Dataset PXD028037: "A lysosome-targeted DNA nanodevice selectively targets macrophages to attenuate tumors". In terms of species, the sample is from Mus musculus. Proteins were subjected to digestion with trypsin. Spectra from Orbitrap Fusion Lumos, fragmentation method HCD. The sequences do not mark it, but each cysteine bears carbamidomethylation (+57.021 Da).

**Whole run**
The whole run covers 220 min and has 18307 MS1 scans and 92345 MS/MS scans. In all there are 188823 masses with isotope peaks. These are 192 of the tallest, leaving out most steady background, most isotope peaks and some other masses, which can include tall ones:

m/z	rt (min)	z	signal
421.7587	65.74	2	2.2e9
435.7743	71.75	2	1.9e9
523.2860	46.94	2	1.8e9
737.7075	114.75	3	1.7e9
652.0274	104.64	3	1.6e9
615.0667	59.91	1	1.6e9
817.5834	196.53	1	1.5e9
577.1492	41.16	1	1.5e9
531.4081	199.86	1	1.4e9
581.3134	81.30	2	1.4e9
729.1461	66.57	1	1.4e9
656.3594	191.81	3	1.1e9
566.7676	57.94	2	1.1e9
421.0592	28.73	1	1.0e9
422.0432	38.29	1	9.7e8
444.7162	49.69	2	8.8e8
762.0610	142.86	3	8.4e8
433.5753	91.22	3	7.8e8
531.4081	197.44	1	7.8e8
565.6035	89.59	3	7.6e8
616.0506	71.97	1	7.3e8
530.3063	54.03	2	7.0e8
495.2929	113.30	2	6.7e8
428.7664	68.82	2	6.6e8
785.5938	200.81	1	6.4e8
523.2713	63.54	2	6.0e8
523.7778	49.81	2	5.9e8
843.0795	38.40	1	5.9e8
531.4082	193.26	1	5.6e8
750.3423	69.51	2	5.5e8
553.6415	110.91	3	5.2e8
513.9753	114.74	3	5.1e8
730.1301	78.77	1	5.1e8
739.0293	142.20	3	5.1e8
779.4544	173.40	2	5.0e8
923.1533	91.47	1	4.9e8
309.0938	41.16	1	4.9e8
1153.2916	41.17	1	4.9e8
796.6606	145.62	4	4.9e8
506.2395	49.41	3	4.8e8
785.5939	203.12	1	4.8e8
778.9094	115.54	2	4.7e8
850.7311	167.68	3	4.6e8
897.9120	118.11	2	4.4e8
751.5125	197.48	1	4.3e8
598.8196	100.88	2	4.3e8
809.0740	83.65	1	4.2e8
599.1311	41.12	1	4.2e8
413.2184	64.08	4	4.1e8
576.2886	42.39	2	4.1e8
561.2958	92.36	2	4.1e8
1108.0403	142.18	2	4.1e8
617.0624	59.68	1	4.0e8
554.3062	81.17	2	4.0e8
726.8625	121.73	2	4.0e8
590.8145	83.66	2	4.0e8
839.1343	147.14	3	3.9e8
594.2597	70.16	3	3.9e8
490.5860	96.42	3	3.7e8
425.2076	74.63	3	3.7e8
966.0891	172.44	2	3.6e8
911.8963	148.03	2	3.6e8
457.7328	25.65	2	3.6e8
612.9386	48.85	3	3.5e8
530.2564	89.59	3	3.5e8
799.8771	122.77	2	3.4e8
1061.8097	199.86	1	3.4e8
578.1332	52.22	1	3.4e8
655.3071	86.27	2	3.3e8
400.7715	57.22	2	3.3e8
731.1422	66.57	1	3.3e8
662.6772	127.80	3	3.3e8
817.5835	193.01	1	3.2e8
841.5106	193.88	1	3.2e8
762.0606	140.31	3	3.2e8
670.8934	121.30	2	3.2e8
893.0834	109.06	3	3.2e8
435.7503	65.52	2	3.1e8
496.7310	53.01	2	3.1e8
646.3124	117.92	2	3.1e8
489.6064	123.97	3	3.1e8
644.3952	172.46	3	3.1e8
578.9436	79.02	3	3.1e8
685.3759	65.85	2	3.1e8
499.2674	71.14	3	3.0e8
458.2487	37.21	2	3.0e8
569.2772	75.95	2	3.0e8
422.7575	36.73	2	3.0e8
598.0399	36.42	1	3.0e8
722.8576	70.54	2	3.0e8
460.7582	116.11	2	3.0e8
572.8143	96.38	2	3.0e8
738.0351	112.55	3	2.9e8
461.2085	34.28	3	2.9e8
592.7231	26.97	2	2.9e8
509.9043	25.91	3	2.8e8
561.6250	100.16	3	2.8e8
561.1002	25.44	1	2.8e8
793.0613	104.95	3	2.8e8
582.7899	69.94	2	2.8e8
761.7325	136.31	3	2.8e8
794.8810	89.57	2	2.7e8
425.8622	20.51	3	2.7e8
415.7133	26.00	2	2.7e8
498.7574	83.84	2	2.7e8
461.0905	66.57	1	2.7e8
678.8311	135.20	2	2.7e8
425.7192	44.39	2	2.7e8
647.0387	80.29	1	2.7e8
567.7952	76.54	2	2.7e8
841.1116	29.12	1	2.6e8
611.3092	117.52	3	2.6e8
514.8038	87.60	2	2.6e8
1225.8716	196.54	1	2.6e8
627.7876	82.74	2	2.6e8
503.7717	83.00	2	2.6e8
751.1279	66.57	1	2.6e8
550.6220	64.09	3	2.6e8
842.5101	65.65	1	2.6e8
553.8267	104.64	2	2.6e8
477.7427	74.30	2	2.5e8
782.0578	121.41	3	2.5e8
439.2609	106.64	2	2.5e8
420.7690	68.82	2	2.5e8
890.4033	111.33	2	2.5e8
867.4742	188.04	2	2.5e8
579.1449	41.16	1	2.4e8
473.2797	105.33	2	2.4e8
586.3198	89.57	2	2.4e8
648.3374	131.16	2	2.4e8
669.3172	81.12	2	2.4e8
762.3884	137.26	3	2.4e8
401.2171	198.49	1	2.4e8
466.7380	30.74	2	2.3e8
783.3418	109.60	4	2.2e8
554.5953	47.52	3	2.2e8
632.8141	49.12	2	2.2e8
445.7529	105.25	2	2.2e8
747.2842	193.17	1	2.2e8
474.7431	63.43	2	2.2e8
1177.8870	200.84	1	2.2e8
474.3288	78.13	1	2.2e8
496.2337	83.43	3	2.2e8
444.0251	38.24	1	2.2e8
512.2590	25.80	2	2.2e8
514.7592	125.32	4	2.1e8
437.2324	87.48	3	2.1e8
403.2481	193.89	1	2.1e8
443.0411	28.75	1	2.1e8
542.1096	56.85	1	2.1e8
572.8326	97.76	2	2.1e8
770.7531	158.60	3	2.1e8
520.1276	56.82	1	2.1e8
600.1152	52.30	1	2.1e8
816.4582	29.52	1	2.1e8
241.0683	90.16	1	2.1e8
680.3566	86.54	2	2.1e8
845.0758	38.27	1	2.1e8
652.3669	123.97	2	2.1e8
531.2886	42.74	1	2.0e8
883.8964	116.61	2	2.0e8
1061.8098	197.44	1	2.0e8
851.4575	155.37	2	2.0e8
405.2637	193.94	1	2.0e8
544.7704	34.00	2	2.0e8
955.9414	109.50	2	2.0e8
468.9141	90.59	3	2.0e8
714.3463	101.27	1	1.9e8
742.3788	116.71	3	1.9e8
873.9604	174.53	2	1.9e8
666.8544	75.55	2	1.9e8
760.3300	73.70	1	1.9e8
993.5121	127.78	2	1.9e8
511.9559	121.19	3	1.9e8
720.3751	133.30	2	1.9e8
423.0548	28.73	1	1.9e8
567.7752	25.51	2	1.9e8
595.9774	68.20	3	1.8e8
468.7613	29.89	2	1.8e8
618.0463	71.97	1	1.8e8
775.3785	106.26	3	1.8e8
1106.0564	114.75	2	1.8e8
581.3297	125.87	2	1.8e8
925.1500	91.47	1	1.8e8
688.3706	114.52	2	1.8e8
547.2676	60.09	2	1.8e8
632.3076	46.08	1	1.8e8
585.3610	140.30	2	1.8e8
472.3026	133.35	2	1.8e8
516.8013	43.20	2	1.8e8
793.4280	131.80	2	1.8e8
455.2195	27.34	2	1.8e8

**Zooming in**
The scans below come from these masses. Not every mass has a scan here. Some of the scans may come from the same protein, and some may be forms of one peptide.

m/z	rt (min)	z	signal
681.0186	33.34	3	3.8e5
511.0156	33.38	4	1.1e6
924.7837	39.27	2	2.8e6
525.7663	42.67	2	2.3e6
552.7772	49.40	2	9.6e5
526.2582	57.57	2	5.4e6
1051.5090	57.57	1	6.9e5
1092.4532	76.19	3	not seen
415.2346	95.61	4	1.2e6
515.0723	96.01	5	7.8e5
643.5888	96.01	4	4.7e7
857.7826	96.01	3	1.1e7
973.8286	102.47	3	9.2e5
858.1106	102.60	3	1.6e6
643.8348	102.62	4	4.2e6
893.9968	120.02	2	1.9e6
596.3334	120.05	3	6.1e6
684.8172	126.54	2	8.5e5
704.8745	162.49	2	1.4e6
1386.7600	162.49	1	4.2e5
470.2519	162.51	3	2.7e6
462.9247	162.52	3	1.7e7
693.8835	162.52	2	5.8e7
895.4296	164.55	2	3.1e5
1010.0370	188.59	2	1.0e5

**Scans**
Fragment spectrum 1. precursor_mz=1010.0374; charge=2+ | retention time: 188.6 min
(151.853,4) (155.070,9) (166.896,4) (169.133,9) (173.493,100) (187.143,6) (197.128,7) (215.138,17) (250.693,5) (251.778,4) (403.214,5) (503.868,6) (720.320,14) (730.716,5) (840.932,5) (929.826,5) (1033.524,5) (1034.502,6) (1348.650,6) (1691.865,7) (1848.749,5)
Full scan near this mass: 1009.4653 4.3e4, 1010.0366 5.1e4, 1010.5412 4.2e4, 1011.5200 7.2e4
Assigned peaks: {"187.143": "a2", "197.128": "b2-H2O", "215.138": "b2", "403.214": "y3", "720.320": "y6", "1033.524": "y9", "1348.650": "y12", "1691.865": "y15"}
Assignment: TIIPVFSDLSILGMEPMR (confidence 0.90)
From: NPC intracellular cholesterol transporter 1 (Npc1, O35604)

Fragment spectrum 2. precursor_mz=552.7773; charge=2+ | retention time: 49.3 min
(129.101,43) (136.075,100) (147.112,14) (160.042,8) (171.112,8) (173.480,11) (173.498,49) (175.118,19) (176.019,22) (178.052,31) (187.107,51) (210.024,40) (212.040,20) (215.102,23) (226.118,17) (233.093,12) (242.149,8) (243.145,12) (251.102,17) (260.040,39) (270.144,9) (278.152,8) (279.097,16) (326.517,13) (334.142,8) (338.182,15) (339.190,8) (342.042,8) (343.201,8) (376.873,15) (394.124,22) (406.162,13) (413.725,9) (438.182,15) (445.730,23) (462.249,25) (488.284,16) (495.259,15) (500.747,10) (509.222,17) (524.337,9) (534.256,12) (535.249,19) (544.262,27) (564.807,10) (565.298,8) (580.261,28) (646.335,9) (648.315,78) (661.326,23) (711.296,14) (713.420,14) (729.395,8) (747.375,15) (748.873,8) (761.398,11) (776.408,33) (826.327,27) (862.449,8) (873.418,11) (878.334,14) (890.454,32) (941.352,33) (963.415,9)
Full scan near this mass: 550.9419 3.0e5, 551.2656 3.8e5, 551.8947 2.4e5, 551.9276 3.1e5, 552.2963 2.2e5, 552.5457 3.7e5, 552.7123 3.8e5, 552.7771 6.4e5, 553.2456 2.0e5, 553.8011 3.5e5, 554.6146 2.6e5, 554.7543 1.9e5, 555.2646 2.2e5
Assigned peaks: {"175.118": "y1", "187.107": "a2", "215.102": "b2", "445.730": "y7²⁺", "488.284": "y4", "495.259": "y8²⁺", "544.262": "precursor-NH3²⁺", "648.315": "y5", "776.408": "y6", "873.418": "y7-NH3", "890.454": "y7"}
Assignment: DVNKCEIAR (confidence 0.99)
From: Coronin-1C (Coro1c, Q9WUM4)

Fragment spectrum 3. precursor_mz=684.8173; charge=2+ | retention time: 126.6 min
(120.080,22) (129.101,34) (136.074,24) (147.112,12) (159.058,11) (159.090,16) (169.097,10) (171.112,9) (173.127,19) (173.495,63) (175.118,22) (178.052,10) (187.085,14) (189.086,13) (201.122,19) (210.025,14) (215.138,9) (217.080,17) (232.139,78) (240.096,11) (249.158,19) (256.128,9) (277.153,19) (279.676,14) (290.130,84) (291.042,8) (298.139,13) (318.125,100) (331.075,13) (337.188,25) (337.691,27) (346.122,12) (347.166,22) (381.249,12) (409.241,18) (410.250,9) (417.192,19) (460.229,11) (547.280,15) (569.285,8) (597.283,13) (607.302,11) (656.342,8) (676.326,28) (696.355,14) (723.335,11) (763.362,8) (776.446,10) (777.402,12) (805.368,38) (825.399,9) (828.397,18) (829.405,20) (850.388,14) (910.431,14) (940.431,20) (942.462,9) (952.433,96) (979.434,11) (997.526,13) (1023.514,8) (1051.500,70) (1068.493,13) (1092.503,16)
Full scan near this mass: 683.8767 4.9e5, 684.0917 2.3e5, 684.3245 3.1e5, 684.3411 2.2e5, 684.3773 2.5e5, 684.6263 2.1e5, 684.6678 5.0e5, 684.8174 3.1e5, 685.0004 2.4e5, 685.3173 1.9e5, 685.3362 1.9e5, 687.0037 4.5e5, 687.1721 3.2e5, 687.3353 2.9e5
Assigned peaks: {"120.080": "immonium F", "159.090": "immonium W", "173.127": "int(TV-CO)", "175.118": "y1", "201.122": "int(TV)", "232.139": "y2", "290.130": "a2", "318.125": "b2", "347.166": "y3", "417.192": "b3", "547.280": "y5", "676.326": "y6", "805.368": "y7", "952.433": "y8", "1051.500": "y9"}
Assignment: MWVFEETVN(+0.98)GR (confidence 0.99)
From: Glycerol-3-phosphate dehydrogenase 1-like protein (Gpd1l, Q3ULJ0)

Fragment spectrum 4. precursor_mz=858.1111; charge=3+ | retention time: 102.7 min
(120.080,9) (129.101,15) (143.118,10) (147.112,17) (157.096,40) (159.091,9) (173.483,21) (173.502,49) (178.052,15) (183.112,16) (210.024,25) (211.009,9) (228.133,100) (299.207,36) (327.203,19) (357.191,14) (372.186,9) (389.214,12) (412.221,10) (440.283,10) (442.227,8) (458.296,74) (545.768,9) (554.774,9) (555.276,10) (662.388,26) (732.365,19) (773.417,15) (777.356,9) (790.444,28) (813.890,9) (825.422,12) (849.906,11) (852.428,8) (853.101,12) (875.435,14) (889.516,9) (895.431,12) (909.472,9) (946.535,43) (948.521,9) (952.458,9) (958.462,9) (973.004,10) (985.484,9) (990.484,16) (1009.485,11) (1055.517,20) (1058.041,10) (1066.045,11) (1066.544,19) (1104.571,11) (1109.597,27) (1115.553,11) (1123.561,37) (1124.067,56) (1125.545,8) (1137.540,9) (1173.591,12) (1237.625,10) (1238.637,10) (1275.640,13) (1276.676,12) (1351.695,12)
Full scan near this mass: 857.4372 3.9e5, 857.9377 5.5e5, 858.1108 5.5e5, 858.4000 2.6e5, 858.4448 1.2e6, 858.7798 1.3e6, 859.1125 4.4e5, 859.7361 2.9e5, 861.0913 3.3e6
Assigned peaks: {"120.080": "immonium F", "129.101": "a2", "147.112": "y1", "157.096": "b2", "228.133": "b3", "299.207": "a4", "327.203": "b4", "440.283": "y4-H2O", "442.227": "b5", "458.296": "y4", "545.768": "b11-H2O²⁺", "554.774": "b11²⁺", "555.276": "b11²⁺ isotope", "662.388": "y6", "732.365": "b15²⁺", "773.417": "y7-NH3", "790.444": "y7", "813.890": "b16²⁺", "852.428": "precursor-NH3³⁺", "875.435": "b9-H2O", "889.516": "y8", "946.535": "y9", "973.004": "y18²⁺", "1066.045": "y20²⁺", "1066.544": "y20²⁺ isotope", "1109.597": "y10", "1123.561": "y21²⁺", "1124.067": "y21²⁺ isotope", "1276.676": "y12-H2O", "1351.695": "y13"}
Assignment: VGAVN(+0.98)ADKHQSLGGQYGVQGFPTIK (confidence 0.95)
From: Protein disulfide-isomerase A6 (Pdia6, Q922R8)

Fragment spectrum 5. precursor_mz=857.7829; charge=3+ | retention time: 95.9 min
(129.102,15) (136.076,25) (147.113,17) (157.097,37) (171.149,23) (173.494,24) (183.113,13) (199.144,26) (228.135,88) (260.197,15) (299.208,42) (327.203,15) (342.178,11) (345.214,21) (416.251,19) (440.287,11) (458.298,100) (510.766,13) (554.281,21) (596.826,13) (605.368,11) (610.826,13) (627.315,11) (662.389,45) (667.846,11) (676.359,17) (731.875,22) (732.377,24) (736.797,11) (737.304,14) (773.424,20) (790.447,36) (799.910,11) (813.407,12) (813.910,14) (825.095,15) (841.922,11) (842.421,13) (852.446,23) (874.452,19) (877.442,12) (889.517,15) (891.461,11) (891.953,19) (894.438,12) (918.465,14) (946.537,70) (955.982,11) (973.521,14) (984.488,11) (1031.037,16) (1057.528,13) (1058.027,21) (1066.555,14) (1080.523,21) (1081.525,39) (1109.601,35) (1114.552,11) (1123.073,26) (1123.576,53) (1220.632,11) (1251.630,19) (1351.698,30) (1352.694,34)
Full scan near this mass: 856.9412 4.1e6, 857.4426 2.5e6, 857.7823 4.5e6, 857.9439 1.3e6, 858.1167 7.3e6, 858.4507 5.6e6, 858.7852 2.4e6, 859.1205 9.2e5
Relative to scan 4, this peptide measures about 0.98 Da lighter. Shared peaks include scan 4's y1, y4, y6, y7, y8, y9, y10 and y13. Shifted by that mass, divided by the ion's charge: that scan's b11²⁺ to 554.281, b15²⁺ to 731.875, b16²⁺ to 813.407, y21²⁺ to 1123.073.
Assigned peaks: {"129.102": "a2", "136.076": "immonium Y", "147.113": "y1", "157.097": "b2", "228.135": "b3", "260.197": "y2", "299.208": "a4", "327.203": "b4", "342.178": "int(GAVN)", "440.287": "y4-H2O", "458.298": "y4", "510.766": "b10²⁺", "554.281": "b11²⁺", "605.368": "y5", "610.826": "b12²⁺", "627.315": "b7", "662.389": "y6", "667.846": "b14²⁺", "676.359": "y13²⁺", "731.875": "b15²⁺", "732.377": "b15²⁺ isotope", "773.424": "y7-NH3", "790.447": "y7", "813.407": "b16²⁺", "813.910": "b16²⁺ isotope", "841.922": "b17²⁺", "842.421": "b17²⁺ isotope", "874.452": "b9-H2O", "889.517": "y8", "891.461": "b18²⁺", "946.537": "y9", "1057.528": "b21²⁺", "1058.027": "b21²⁺ isotope", "1109.601": "y10", "1114.552": "y21-NH3²⁺", "1123.073": "y21²⁺", "1123.576": "y21²⁺ isotope", "1220.632": "b12", "1351.698": "y13", "1352.694": "y13 isotope"}
Assignment: VGAVNADKHQSLGGQYGVQGFPTIK (confidence 0.99)
From: Protein disulfide-isomerase A6 (Pdia6, Q922R8)

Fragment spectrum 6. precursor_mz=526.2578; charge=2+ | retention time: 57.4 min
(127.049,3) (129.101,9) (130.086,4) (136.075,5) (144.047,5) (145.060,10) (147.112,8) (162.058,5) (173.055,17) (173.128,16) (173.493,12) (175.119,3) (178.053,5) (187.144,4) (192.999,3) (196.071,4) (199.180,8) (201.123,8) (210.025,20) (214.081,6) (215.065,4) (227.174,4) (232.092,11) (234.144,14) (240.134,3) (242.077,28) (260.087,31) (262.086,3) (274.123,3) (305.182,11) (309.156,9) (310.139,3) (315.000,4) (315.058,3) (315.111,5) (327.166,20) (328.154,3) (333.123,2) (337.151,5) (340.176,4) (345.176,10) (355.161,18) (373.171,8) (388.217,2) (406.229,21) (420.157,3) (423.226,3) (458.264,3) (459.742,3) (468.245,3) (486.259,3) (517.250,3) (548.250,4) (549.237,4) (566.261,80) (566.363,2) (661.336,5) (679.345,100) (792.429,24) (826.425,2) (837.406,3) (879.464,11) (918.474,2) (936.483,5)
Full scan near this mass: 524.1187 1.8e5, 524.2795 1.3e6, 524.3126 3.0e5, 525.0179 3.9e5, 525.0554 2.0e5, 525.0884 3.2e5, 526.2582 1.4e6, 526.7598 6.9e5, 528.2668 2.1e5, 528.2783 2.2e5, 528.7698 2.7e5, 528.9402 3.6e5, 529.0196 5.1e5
Assigned peaks: {"129.101": "y1-H2O", "130.086": "y1-NH3", "145.060": "a2", "147.112": "y1", "173.055": "b2", "173.128": "int(SL-CO)", "199.180": "int(LI-CO)", "201.123": "int(SL)", "227.174": "int(LI)", "232.092": "a3", "234.144": "y2", "242.077": "b3-H2O", "260.087": "b3", "262.086": "int(CT)", "274.123": "int(IC)", "305.182": "y3", "315.111": "int(CTA-H2O)", "333.123": "int(CTA)", "340.176": "y6²⁺", "345.176": "a4", "355.161": "b4-H2O", "373.171": "b4", "388.217": "y4-H2O", "406.229": "y4", "420.157": "int(CTAS)", "458.264": "a5", "459.742": "y9-H2O²⁺", "468.245": "b5-H2O", "486.259": "b5", "517.250": "precursor-H2O²⁺", "548.250": "y5-H2O", "549.237": "y5-NH3", "566.261": "y5", "661.336": "y6-H2O", "679.345": "y6", "792.429": "y7", "879.464": "y8", "918.474": "y9-H2O", "936.483": "y9"}
Assignment: N(+0.98)GSLICTASK (confidence 0.99)
From: Coronin-1C (Coro1c, Q9WUM4)

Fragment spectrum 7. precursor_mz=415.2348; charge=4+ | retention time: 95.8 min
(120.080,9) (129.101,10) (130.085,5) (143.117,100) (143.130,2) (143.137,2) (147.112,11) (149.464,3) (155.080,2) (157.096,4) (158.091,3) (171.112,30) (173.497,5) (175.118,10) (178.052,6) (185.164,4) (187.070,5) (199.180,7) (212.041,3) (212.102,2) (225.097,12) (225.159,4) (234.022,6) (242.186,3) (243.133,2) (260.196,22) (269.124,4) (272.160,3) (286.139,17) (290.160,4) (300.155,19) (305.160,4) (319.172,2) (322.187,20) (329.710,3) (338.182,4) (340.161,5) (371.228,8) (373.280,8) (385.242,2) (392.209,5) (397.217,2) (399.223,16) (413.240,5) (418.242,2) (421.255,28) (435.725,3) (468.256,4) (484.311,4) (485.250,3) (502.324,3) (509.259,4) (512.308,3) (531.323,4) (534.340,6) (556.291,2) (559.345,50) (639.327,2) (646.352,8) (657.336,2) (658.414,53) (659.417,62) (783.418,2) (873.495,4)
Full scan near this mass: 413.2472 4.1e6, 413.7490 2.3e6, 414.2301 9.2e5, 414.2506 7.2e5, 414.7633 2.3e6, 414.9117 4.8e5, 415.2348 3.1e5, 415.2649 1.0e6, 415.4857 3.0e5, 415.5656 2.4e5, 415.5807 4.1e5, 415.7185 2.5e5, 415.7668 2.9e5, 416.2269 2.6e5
Assigned peaks: {"120.080": "immonium F", "158.091": "y1-NH3", "175.118": "y1", "225.097": "b2", "305.160": "y2-NH3", "322.187": "y2", "338.182": "b3", "421.255": "y3", "485.250": "b4", "534.340": "y4", "556.291": "b5", "639.327": "b6-H2O", "657.336": "b6", "873.495": "y9"}
Assignment: HSLFATKPGGGALVFR (confidence 0.99)
From: N-acetylgalactosamine kinase (Galk2, Q68FH4)

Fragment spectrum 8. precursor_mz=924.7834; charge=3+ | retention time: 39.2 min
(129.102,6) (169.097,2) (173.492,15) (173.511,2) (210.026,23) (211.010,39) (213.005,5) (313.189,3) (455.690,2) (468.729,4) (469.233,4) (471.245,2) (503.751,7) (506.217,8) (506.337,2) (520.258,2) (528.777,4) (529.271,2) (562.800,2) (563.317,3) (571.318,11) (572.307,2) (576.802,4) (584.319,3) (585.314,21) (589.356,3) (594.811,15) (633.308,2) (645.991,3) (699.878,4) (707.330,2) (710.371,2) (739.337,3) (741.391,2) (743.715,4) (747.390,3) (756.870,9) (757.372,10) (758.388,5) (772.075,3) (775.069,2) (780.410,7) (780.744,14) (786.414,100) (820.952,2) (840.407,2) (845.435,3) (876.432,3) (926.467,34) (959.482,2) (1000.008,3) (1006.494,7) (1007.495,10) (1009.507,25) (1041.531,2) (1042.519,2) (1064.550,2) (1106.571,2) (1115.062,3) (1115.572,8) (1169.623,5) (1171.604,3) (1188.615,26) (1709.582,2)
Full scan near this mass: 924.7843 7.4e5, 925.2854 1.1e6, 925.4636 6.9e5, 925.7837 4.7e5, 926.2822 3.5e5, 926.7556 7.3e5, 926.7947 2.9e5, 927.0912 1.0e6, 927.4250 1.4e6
Assigned peaks: no assignments
Assignment: no confident match

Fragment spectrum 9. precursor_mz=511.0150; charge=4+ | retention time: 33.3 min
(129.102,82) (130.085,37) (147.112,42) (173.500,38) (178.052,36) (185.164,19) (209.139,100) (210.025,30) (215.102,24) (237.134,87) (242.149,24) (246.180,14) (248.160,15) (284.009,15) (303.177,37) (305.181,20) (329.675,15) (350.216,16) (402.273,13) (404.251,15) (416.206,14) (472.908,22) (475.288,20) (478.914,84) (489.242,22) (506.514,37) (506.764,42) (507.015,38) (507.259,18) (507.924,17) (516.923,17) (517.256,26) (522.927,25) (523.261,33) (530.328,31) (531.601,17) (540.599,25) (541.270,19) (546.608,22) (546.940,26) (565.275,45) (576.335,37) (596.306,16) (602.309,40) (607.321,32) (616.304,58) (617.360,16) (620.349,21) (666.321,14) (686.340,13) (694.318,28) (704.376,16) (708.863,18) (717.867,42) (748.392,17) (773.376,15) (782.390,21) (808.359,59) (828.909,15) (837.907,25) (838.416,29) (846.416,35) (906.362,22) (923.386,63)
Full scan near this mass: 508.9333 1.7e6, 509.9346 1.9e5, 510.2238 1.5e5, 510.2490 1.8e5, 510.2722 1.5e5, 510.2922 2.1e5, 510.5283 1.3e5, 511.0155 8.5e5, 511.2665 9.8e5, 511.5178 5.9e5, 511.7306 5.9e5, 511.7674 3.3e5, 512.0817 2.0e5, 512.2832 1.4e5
Assigned peaks: {"129.102": "y1-H2O", "130.085": "y1-NH3", "147.112": "y1", "209.139": "a2", "237.134": "b2", "242.149": "int(IQ)", "248.160": "y2", "305.181": "y3", "350.216": "b3", "404.251": "y4", "475.288": "y5", "478.914": "y14³⁺", "489.242": "b13³⁺", "506.514": "precursor-H2O⁴⁺", "506.764": "precursor-NH3⁴⁺", "507.015": "precursor-NH3⁴⁺ isotope", "522.927": "b14³⁺", "523.261": "b14³⁺ isotope", "546.608": "b15³⁺", "546.940": "b15³⁺ isotope", "576.335": "y6", "602.309": "y17³⁺", "607.321": "b5", "616.304": "b11²⁺", "704.376": "b6", "708.863": "y14-H2O²⁺", "717.867": "y14²⁺", "773.376": "y15-H2O²⁺", "782.390": "y15²⁺", "837.907": "y16-NH3²⁺", "838.416": "y16-NH3²⁺ isotope", "846.416": "y16²⁺"}
Assignment: HVIQEPRPCGGPHTAVGTK (confidence 0.99)
From: Dolichyldiphosphatase 1 (Dolpp1, Q9JMF7)
Likely interfering peptide: VDNEFDQR [z=2] - b2 215.102, y2 303.177, y4 565.275, y5 694.318, y6 808.359, y7 923.386

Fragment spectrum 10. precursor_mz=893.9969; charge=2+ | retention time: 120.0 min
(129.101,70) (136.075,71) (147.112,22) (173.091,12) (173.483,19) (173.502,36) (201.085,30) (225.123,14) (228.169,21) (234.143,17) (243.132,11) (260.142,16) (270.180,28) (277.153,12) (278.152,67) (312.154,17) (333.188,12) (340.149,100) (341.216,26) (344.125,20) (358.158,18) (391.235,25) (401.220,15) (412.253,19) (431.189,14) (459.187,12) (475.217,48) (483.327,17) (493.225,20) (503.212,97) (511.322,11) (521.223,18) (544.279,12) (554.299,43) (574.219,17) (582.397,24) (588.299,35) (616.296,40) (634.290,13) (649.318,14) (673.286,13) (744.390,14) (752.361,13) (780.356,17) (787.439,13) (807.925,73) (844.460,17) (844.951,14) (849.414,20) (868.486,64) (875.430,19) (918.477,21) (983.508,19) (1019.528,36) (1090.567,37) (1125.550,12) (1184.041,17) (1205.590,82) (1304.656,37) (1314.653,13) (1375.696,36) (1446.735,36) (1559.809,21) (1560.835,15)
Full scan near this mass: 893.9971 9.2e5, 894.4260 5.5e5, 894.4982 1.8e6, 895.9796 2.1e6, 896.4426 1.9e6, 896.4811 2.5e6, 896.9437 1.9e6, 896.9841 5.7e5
Assigned peaks: {"228.169": "b2", "333.188": "y3", "341.216": "int(QVL)", "412.253": "int(QVLA)", "483.327": "b5", "582.397": "b6", "787.439": "y7", "844.460": "y16²⁺", "918.477": "y8", "1019.528": "y9", "1090.567": "y10", "1205.590": "y11", "1304.656": "y12", "1375.696": "y13", "1446.735": "y14", "1559.809": "y15"}
Assignment: VKLAAVDATMNQVLASR (confidence 0.99)
From: a variant or close relative of Protein disulfide-isomerase A6 (Pdia6, Q922R8)

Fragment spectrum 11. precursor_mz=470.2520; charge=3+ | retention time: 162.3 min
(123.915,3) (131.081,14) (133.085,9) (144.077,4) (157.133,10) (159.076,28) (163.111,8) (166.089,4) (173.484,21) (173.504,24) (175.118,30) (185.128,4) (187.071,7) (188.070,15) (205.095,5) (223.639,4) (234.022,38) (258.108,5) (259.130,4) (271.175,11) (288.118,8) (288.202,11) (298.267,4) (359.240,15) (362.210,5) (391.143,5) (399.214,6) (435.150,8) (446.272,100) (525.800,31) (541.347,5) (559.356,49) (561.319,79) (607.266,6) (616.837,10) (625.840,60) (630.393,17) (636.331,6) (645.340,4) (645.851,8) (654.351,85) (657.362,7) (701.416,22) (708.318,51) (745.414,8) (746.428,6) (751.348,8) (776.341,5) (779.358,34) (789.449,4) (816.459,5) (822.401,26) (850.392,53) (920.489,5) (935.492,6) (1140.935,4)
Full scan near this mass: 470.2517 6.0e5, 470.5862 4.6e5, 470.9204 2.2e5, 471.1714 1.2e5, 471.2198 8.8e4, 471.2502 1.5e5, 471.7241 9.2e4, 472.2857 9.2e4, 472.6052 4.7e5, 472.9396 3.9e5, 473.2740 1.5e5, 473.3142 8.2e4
Assigned peaks: {"131.081": "a2", "157.133": "int(AI-CO)", "159.076": "b2", "175.118": "y1", "185.128": "int(AI)", "187.071": "int(GE)", "223.639": "y4²⁺", "258.108": "int(GEA)", "271.175": "y2-NH3", "288.118": "b3", "288.202": "y2", "359.240": "y3", "446.272": "y4", "525.800": "y10²⁺", "541.347": "y5-H2O", "559.356": "y5", "561.319": "y11²⁺", "616.837": "y12-H2O²⁺", "625.840": "y12²⁺", "630.393": "y6", "645.340": "y13-H2O²⁺", "654.351": "y13²⁺", "708.318": "b7", "779.358": "b8", "822.401": "a9", "850.392": "b9", "920.489": "y9-NH3"}
Assignment: TGEAIVDAALSALR with a sodium ion in place of a proton (+21.982 Da); the site is not settled (confidence 0.90)
From: Protein disulfide-isomerase A6 (Pdia6, Q922R8)

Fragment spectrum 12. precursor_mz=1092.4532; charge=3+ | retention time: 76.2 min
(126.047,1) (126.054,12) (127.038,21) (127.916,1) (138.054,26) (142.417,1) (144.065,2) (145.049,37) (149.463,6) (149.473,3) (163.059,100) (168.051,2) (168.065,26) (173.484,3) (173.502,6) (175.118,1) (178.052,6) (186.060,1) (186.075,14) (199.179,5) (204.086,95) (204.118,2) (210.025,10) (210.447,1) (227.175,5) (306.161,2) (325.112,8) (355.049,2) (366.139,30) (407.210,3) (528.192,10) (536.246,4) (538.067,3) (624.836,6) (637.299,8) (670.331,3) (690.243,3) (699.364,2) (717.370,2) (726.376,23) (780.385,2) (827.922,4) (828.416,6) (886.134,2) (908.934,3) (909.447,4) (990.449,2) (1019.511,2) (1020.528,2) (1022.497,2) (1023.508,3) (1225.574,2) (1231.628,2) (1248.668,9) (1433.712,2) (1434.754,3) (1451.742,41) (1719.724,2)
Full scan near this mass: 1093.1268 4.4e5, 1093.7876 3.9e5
Assigned peaks: {"138.054": "ox HexNAc fragment", "144.065": "ox HexNAc fragment", "168.065": "ox HexNAc-2H2O", "175.118": "y1", "186.075": "ox HexNAc-H2O", "199.179": "a2", "204.086": "ox HexNAc", "227.175": "b2", "306.161": "y2", "366.139": "ox HexHexNAc", "407.210": "y3", "528.192": "ox Hex2HexNAc", "536.246": "y4", "624.836": "Y0²⁺", "637.299": "y5", "726.376": "Y1²⁺", "827.922": "Y2²⁺", "828.416": "Y2²⁺ isotope", "908.934": "Y3²⁺", "1022.497": "y9", "1248.668": "Y0", "1451.742": "Y1"}
Assignment: LIASN(+2026.69)ITETMR (confidence 0.90)
From: NPC intracellular cholesterol transporter 1 (Npc1, O35604)

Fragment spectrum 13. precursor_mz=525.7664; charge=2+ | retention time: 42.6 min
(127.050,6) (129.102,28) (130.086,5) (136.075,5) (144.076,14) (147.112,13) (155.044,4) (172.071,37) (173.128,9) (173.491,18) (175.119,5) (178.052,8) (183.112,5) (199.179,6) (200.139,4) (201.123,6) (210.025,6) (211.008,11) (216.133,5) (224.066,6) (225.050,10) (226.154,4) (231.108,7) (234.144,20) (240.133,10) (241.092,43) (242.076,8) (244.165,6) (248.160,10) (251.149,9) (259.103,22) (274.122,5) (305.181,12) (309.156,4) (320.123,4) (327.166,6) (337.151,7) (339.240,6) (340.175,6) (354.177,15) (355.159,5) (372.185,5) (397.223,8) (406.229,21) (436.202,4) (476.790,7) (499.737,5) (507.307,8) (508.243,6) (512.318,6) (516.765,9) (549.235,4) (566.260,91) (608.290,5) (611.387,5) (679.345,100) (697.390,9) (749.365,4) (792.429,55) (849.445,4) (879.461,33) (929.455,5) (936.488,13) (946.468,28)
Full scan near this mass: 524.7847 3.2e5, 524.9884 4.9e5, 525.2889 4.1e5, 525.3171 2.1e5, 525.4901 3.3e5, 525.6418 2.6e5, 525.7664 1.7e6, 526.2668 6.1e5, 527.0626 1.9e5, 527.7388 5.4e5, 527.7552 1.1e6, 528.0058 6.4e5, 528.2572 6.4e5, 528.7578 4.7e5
Relative to scan 6, the neutral mass is about 0.98 Da lighter. Shared peaks include scan 6's y3, y4, y5, y6, y6²⁺, y7, y8 and y9. Shifted by that mass: that scan's b2 to 172.071, b3 to 259.103, b4 to 372.185.
Assigned peaks: {"129.102": "y1-H2O", "130.086": "y1-NH3", "144.076": "a2", "147.112": "y1", "155.044": "b2-NH3", "172.071": "b2", "173.128": "int(SL-CO)", "183.112": "int(SL-H2O)", "201.123": "int(SL)", "216.133": "y2-H2O", "231.108": "a3", "234.144": "y2", "241.092": "b3-H2O", "242.076": "b3-NH3", "259.103": "b3", "274.122": "int(IC)", "305.181": "y3", "340.175": "y6²⁺", "354.177": "b4-H2O", "355.159": "b4-NH3", "372.185": "b4", "406.229": "y4", "516.765": "precursor-H2O²⁺", "549.235": "y5-NH3", "566.260": "y5", "679.345": "y6", "792.429": "y7", "879.461": "y8", "936.488": "y9"}
Assignment: NGSLICTASK (confidence 0.99)
From: Coronin-1C (Coro1c, Q9WUM4)

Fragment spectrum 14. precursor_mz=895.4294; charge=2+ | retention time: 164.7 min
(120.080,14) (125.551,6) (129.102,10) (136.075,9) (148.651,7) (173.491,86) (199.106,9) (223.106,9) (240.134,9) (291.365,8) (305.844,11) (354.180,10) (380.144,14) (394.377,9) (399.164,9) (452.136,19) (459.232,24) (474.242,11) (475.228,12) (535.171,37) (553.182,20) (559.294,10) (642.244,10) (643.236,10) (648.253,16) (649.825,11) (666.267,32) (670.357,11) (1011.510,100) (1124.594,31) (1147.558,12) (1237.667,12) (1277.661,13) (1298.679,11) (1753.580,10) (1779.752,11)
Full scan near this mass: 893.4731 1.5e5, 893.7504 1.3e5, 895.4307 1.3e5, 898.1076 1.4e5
Assigned peaks: {"120.080": "immonium F", "136.075": "immonium Y", "452.136": "b4", "535.171": "b5-H2O", "553.182": "b5", "648.253": "b6-H2O", "666.267": "b6", "1011.510": "y8", "1124.594": "y9", "1237.667": "y10"}
Assignment: CHGN(-17.03)TLLPQFLGMYR (confidence 0.40)
From: Phosphatidylinositol 5-phosphate 4-kinase type-2 beta (Pip4k2b, Q80XI4) (or a close relative), if the peptide is right

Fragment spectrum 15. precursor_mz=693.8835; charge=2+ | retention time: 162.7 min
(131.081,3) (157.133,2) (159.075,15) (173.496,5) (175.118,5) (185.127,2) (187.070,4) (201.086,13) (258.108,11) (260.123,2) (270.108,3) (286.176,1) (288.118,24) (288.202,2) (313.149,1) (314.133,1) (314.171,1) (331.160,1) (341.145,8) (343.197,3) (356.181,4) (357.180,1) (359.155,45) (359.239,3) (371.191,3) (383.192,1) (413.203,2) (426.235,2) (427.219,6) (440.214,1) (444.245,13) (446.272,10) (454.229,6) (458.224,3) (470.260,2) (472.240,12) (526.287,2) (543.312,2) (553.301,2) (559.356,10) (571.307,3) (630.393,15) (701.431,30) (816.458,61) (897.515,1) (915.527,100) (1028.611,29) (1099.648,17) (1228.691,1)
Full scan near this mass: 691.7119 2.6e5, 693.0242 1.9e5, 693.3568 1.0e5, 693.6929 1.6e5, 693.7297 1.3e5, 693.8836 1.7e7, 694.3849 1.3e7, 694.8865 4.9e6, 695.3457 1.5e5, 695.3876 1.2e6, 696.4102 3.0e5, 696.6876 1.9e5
Relative to scan 11, this peptide measures about 21.98 Da lighter. The peaks in common include scan 11's b2, b3, y1, y2, y3, y4, y5 and y6.
Assigned peaks: {"131.081": "a2", "157.133": "int(AI-CO)", "159.075": "b2", "175.118": "y1", "185.127": "int(AI)", "187.070": "int(GE)", "201.086": "int(EA)", "258.108": "int(GEA)", "260.123": "a3", "270.108": "b3-H2O", "288.118": "b3", "288.202": "y2", "314.171": "int(EAI)", "331.160": "a4", "341.145": "b4-H2O", "343.197": "int(AALS)", "359.155": "b4", "359.239": "y3", "371.191": "int(GEAI)", "444.245": "a5", "446.272": "y4", "454.229": "b5-H2O", "472.240": "b5", "543.312": "a6", "553.301": "b6-H2O", "559.356": "y5", "571.307": "b6", "630.393": "y6", "701.431": "y7", "816.458": "y8", "897.515": "y9-H2O", "915.527": "y9", "1028.611": "y10", "1099.648": "y11", "1228.691": "y12"}
Assignment: TGEAIVDAALSALR (confidence 0.99)
From: Protein disulfide-isomerase A6 (Pdia6, Q922R8)

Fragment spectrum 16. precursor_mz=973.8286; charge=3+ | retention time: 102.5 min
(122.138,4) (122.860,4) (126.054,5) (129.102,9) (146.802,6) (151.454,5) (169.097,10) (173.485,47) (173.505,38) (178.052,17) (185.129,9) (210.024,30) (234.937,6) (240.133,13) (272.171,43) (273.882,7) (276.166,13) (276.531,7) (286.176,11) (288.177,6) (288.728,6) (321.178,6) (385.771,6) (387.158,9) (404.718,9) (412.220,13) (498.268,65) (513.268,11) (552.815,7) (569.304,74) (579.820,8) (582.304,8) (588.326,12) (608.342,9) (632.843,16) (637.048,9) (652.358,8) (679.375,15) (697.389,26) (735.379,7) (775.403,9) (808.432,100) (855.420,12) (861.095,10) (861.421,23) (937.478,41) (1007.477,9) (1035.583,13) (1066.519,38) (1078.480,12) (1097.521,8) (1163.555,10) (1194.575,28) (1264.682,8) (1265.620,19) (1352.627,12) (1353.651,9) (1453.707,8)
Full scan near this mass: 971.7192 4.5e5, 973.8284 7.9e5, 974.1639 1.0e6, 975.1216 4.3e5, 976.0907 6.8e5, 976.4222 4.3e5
Assigned peaks: {"169.097": "int(PA)", "185.129": "b2", "240.133": "int(AAP)", "272.171": "y2", "286.176": "b3", "404.718": "y8²⁺", "412.220": "int(PATAA)", "498.268": "y4", "569.304": "y5", "608.342": "b7-H2O", "679.375": "b8-H2O", "697.389": "b8", "808.432": "y8", "937.478": "y9", "1035.583": "b12", "1066.519": "y10", "1194.575": "y11", "1264.682": "b15", "1265.620": "y12", "1453.707": "y14"}
Assignment: IATPATAAPAAVSAATTTSAQEEPAAAPEPR (confidence 0.99)
From: Serine/arginine repetitive matrix protein 1 (Srrm1, Q52KI8)

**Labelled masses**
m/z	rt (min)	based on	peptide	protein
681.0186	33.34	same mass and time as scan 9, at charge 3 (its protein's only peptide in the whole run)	HVIQEPRPCGGPHTAVGTK	Dolpp1 (rests on one peptide)
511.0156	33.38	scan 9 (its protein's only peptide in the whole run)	HVIQEPRPCGGPHTAVGTK	Dolpp1 (rests on one peptide)
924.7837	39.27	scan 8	no label	-
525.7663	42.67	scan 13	NGSLICTASK	Coro1c
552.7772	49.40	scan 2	DVNKCEIAR	Coro1c
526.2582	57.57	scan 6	N(+0.98)GSLICTASK	Coro1c
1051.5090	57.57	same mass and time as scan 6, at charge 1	N(+0.98)GSLICTASK	Coro1c
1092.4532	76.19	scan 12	LIASN(+2026.69)ITETMR	Npc1
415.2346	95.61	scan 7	HSLFATKPGGGALVFR	Galk2
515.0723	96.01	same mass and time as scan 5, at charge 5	VGAVNADKHQSLGGQYGVQGFPTIK	Pdia6
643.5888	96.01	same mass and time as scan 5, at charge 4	VGAVNADKHQSLGGQYGVQGFPTIK	Pdia6
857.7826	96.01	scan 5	VGAVNADKHQSLGGQYGVQGFPTIK	Pdia6
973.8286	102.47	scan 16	IATPATAAPAAVSAATTTSAQEEPAAAPEPR	Srrm1
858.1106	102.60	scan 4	VGAVN(+0.98)ADKHQSLGGQYGVQGFPTIK	Pdia6
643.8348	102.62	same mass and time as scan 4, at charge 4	VGAVN(+0.98)ADKHQSLGGQYGVQGFPTIK	Pdia6
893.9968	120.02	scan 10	VKLAAVDATMNQVLASR	a variant or close relative of Pdia6
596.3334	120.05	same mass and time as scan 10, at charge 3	VKLAAVDATMNQVLASR	a variant or close relative of Pdia6
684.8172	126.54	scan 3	MWVFEETVN(+0.98)GR	Gpd1l
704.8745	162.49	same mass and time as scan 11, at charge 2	TGEAIVDAALSALR and a sodium ion in place of a proton (+21.982 Da), position not fixed by the fragments	Pdia6
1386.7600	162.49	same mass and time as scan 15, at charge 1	TGEAIVDAALSALR	Pdia6
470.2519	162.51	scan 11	TGEAIVDAALSALR, carrying a sodium ion in place of a proton (+21.982 Da) at an undetermined site	Pdia6
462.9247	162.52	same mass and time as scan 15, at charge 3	TGEAIVDAALSALR	Pdia6
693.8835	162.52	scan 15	TGEAIVDAALSALR	Pdia6
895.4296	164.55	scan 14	CHGN(-17.03)TLLPQFLGMYR (only a guess)	Pip4k2b (or a close relative), if the peptide is right
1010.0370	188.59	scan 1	TIIPVFSDLSILGMEPMR	Npc1

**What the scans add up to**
- Scans 1 and 12: 2 peptides of NPC intracellular cholesterol transporter 1 (Npc1, O35604). These scans cover residues 204-221 and 1059-1069 of its 1277 residues.
- Scans 2, 6 and 13: 2 peptides of Coronin-1C (Coro1c, Q9WUM4). These scans cover residues 185-194 and 326-334 of its 474 residues.
- Scans 4, 5, 10, 11 and 15: 3 peptides of Protein disulfide-isomerase A6 (Pdia6, Q922R8) or of its close relatives.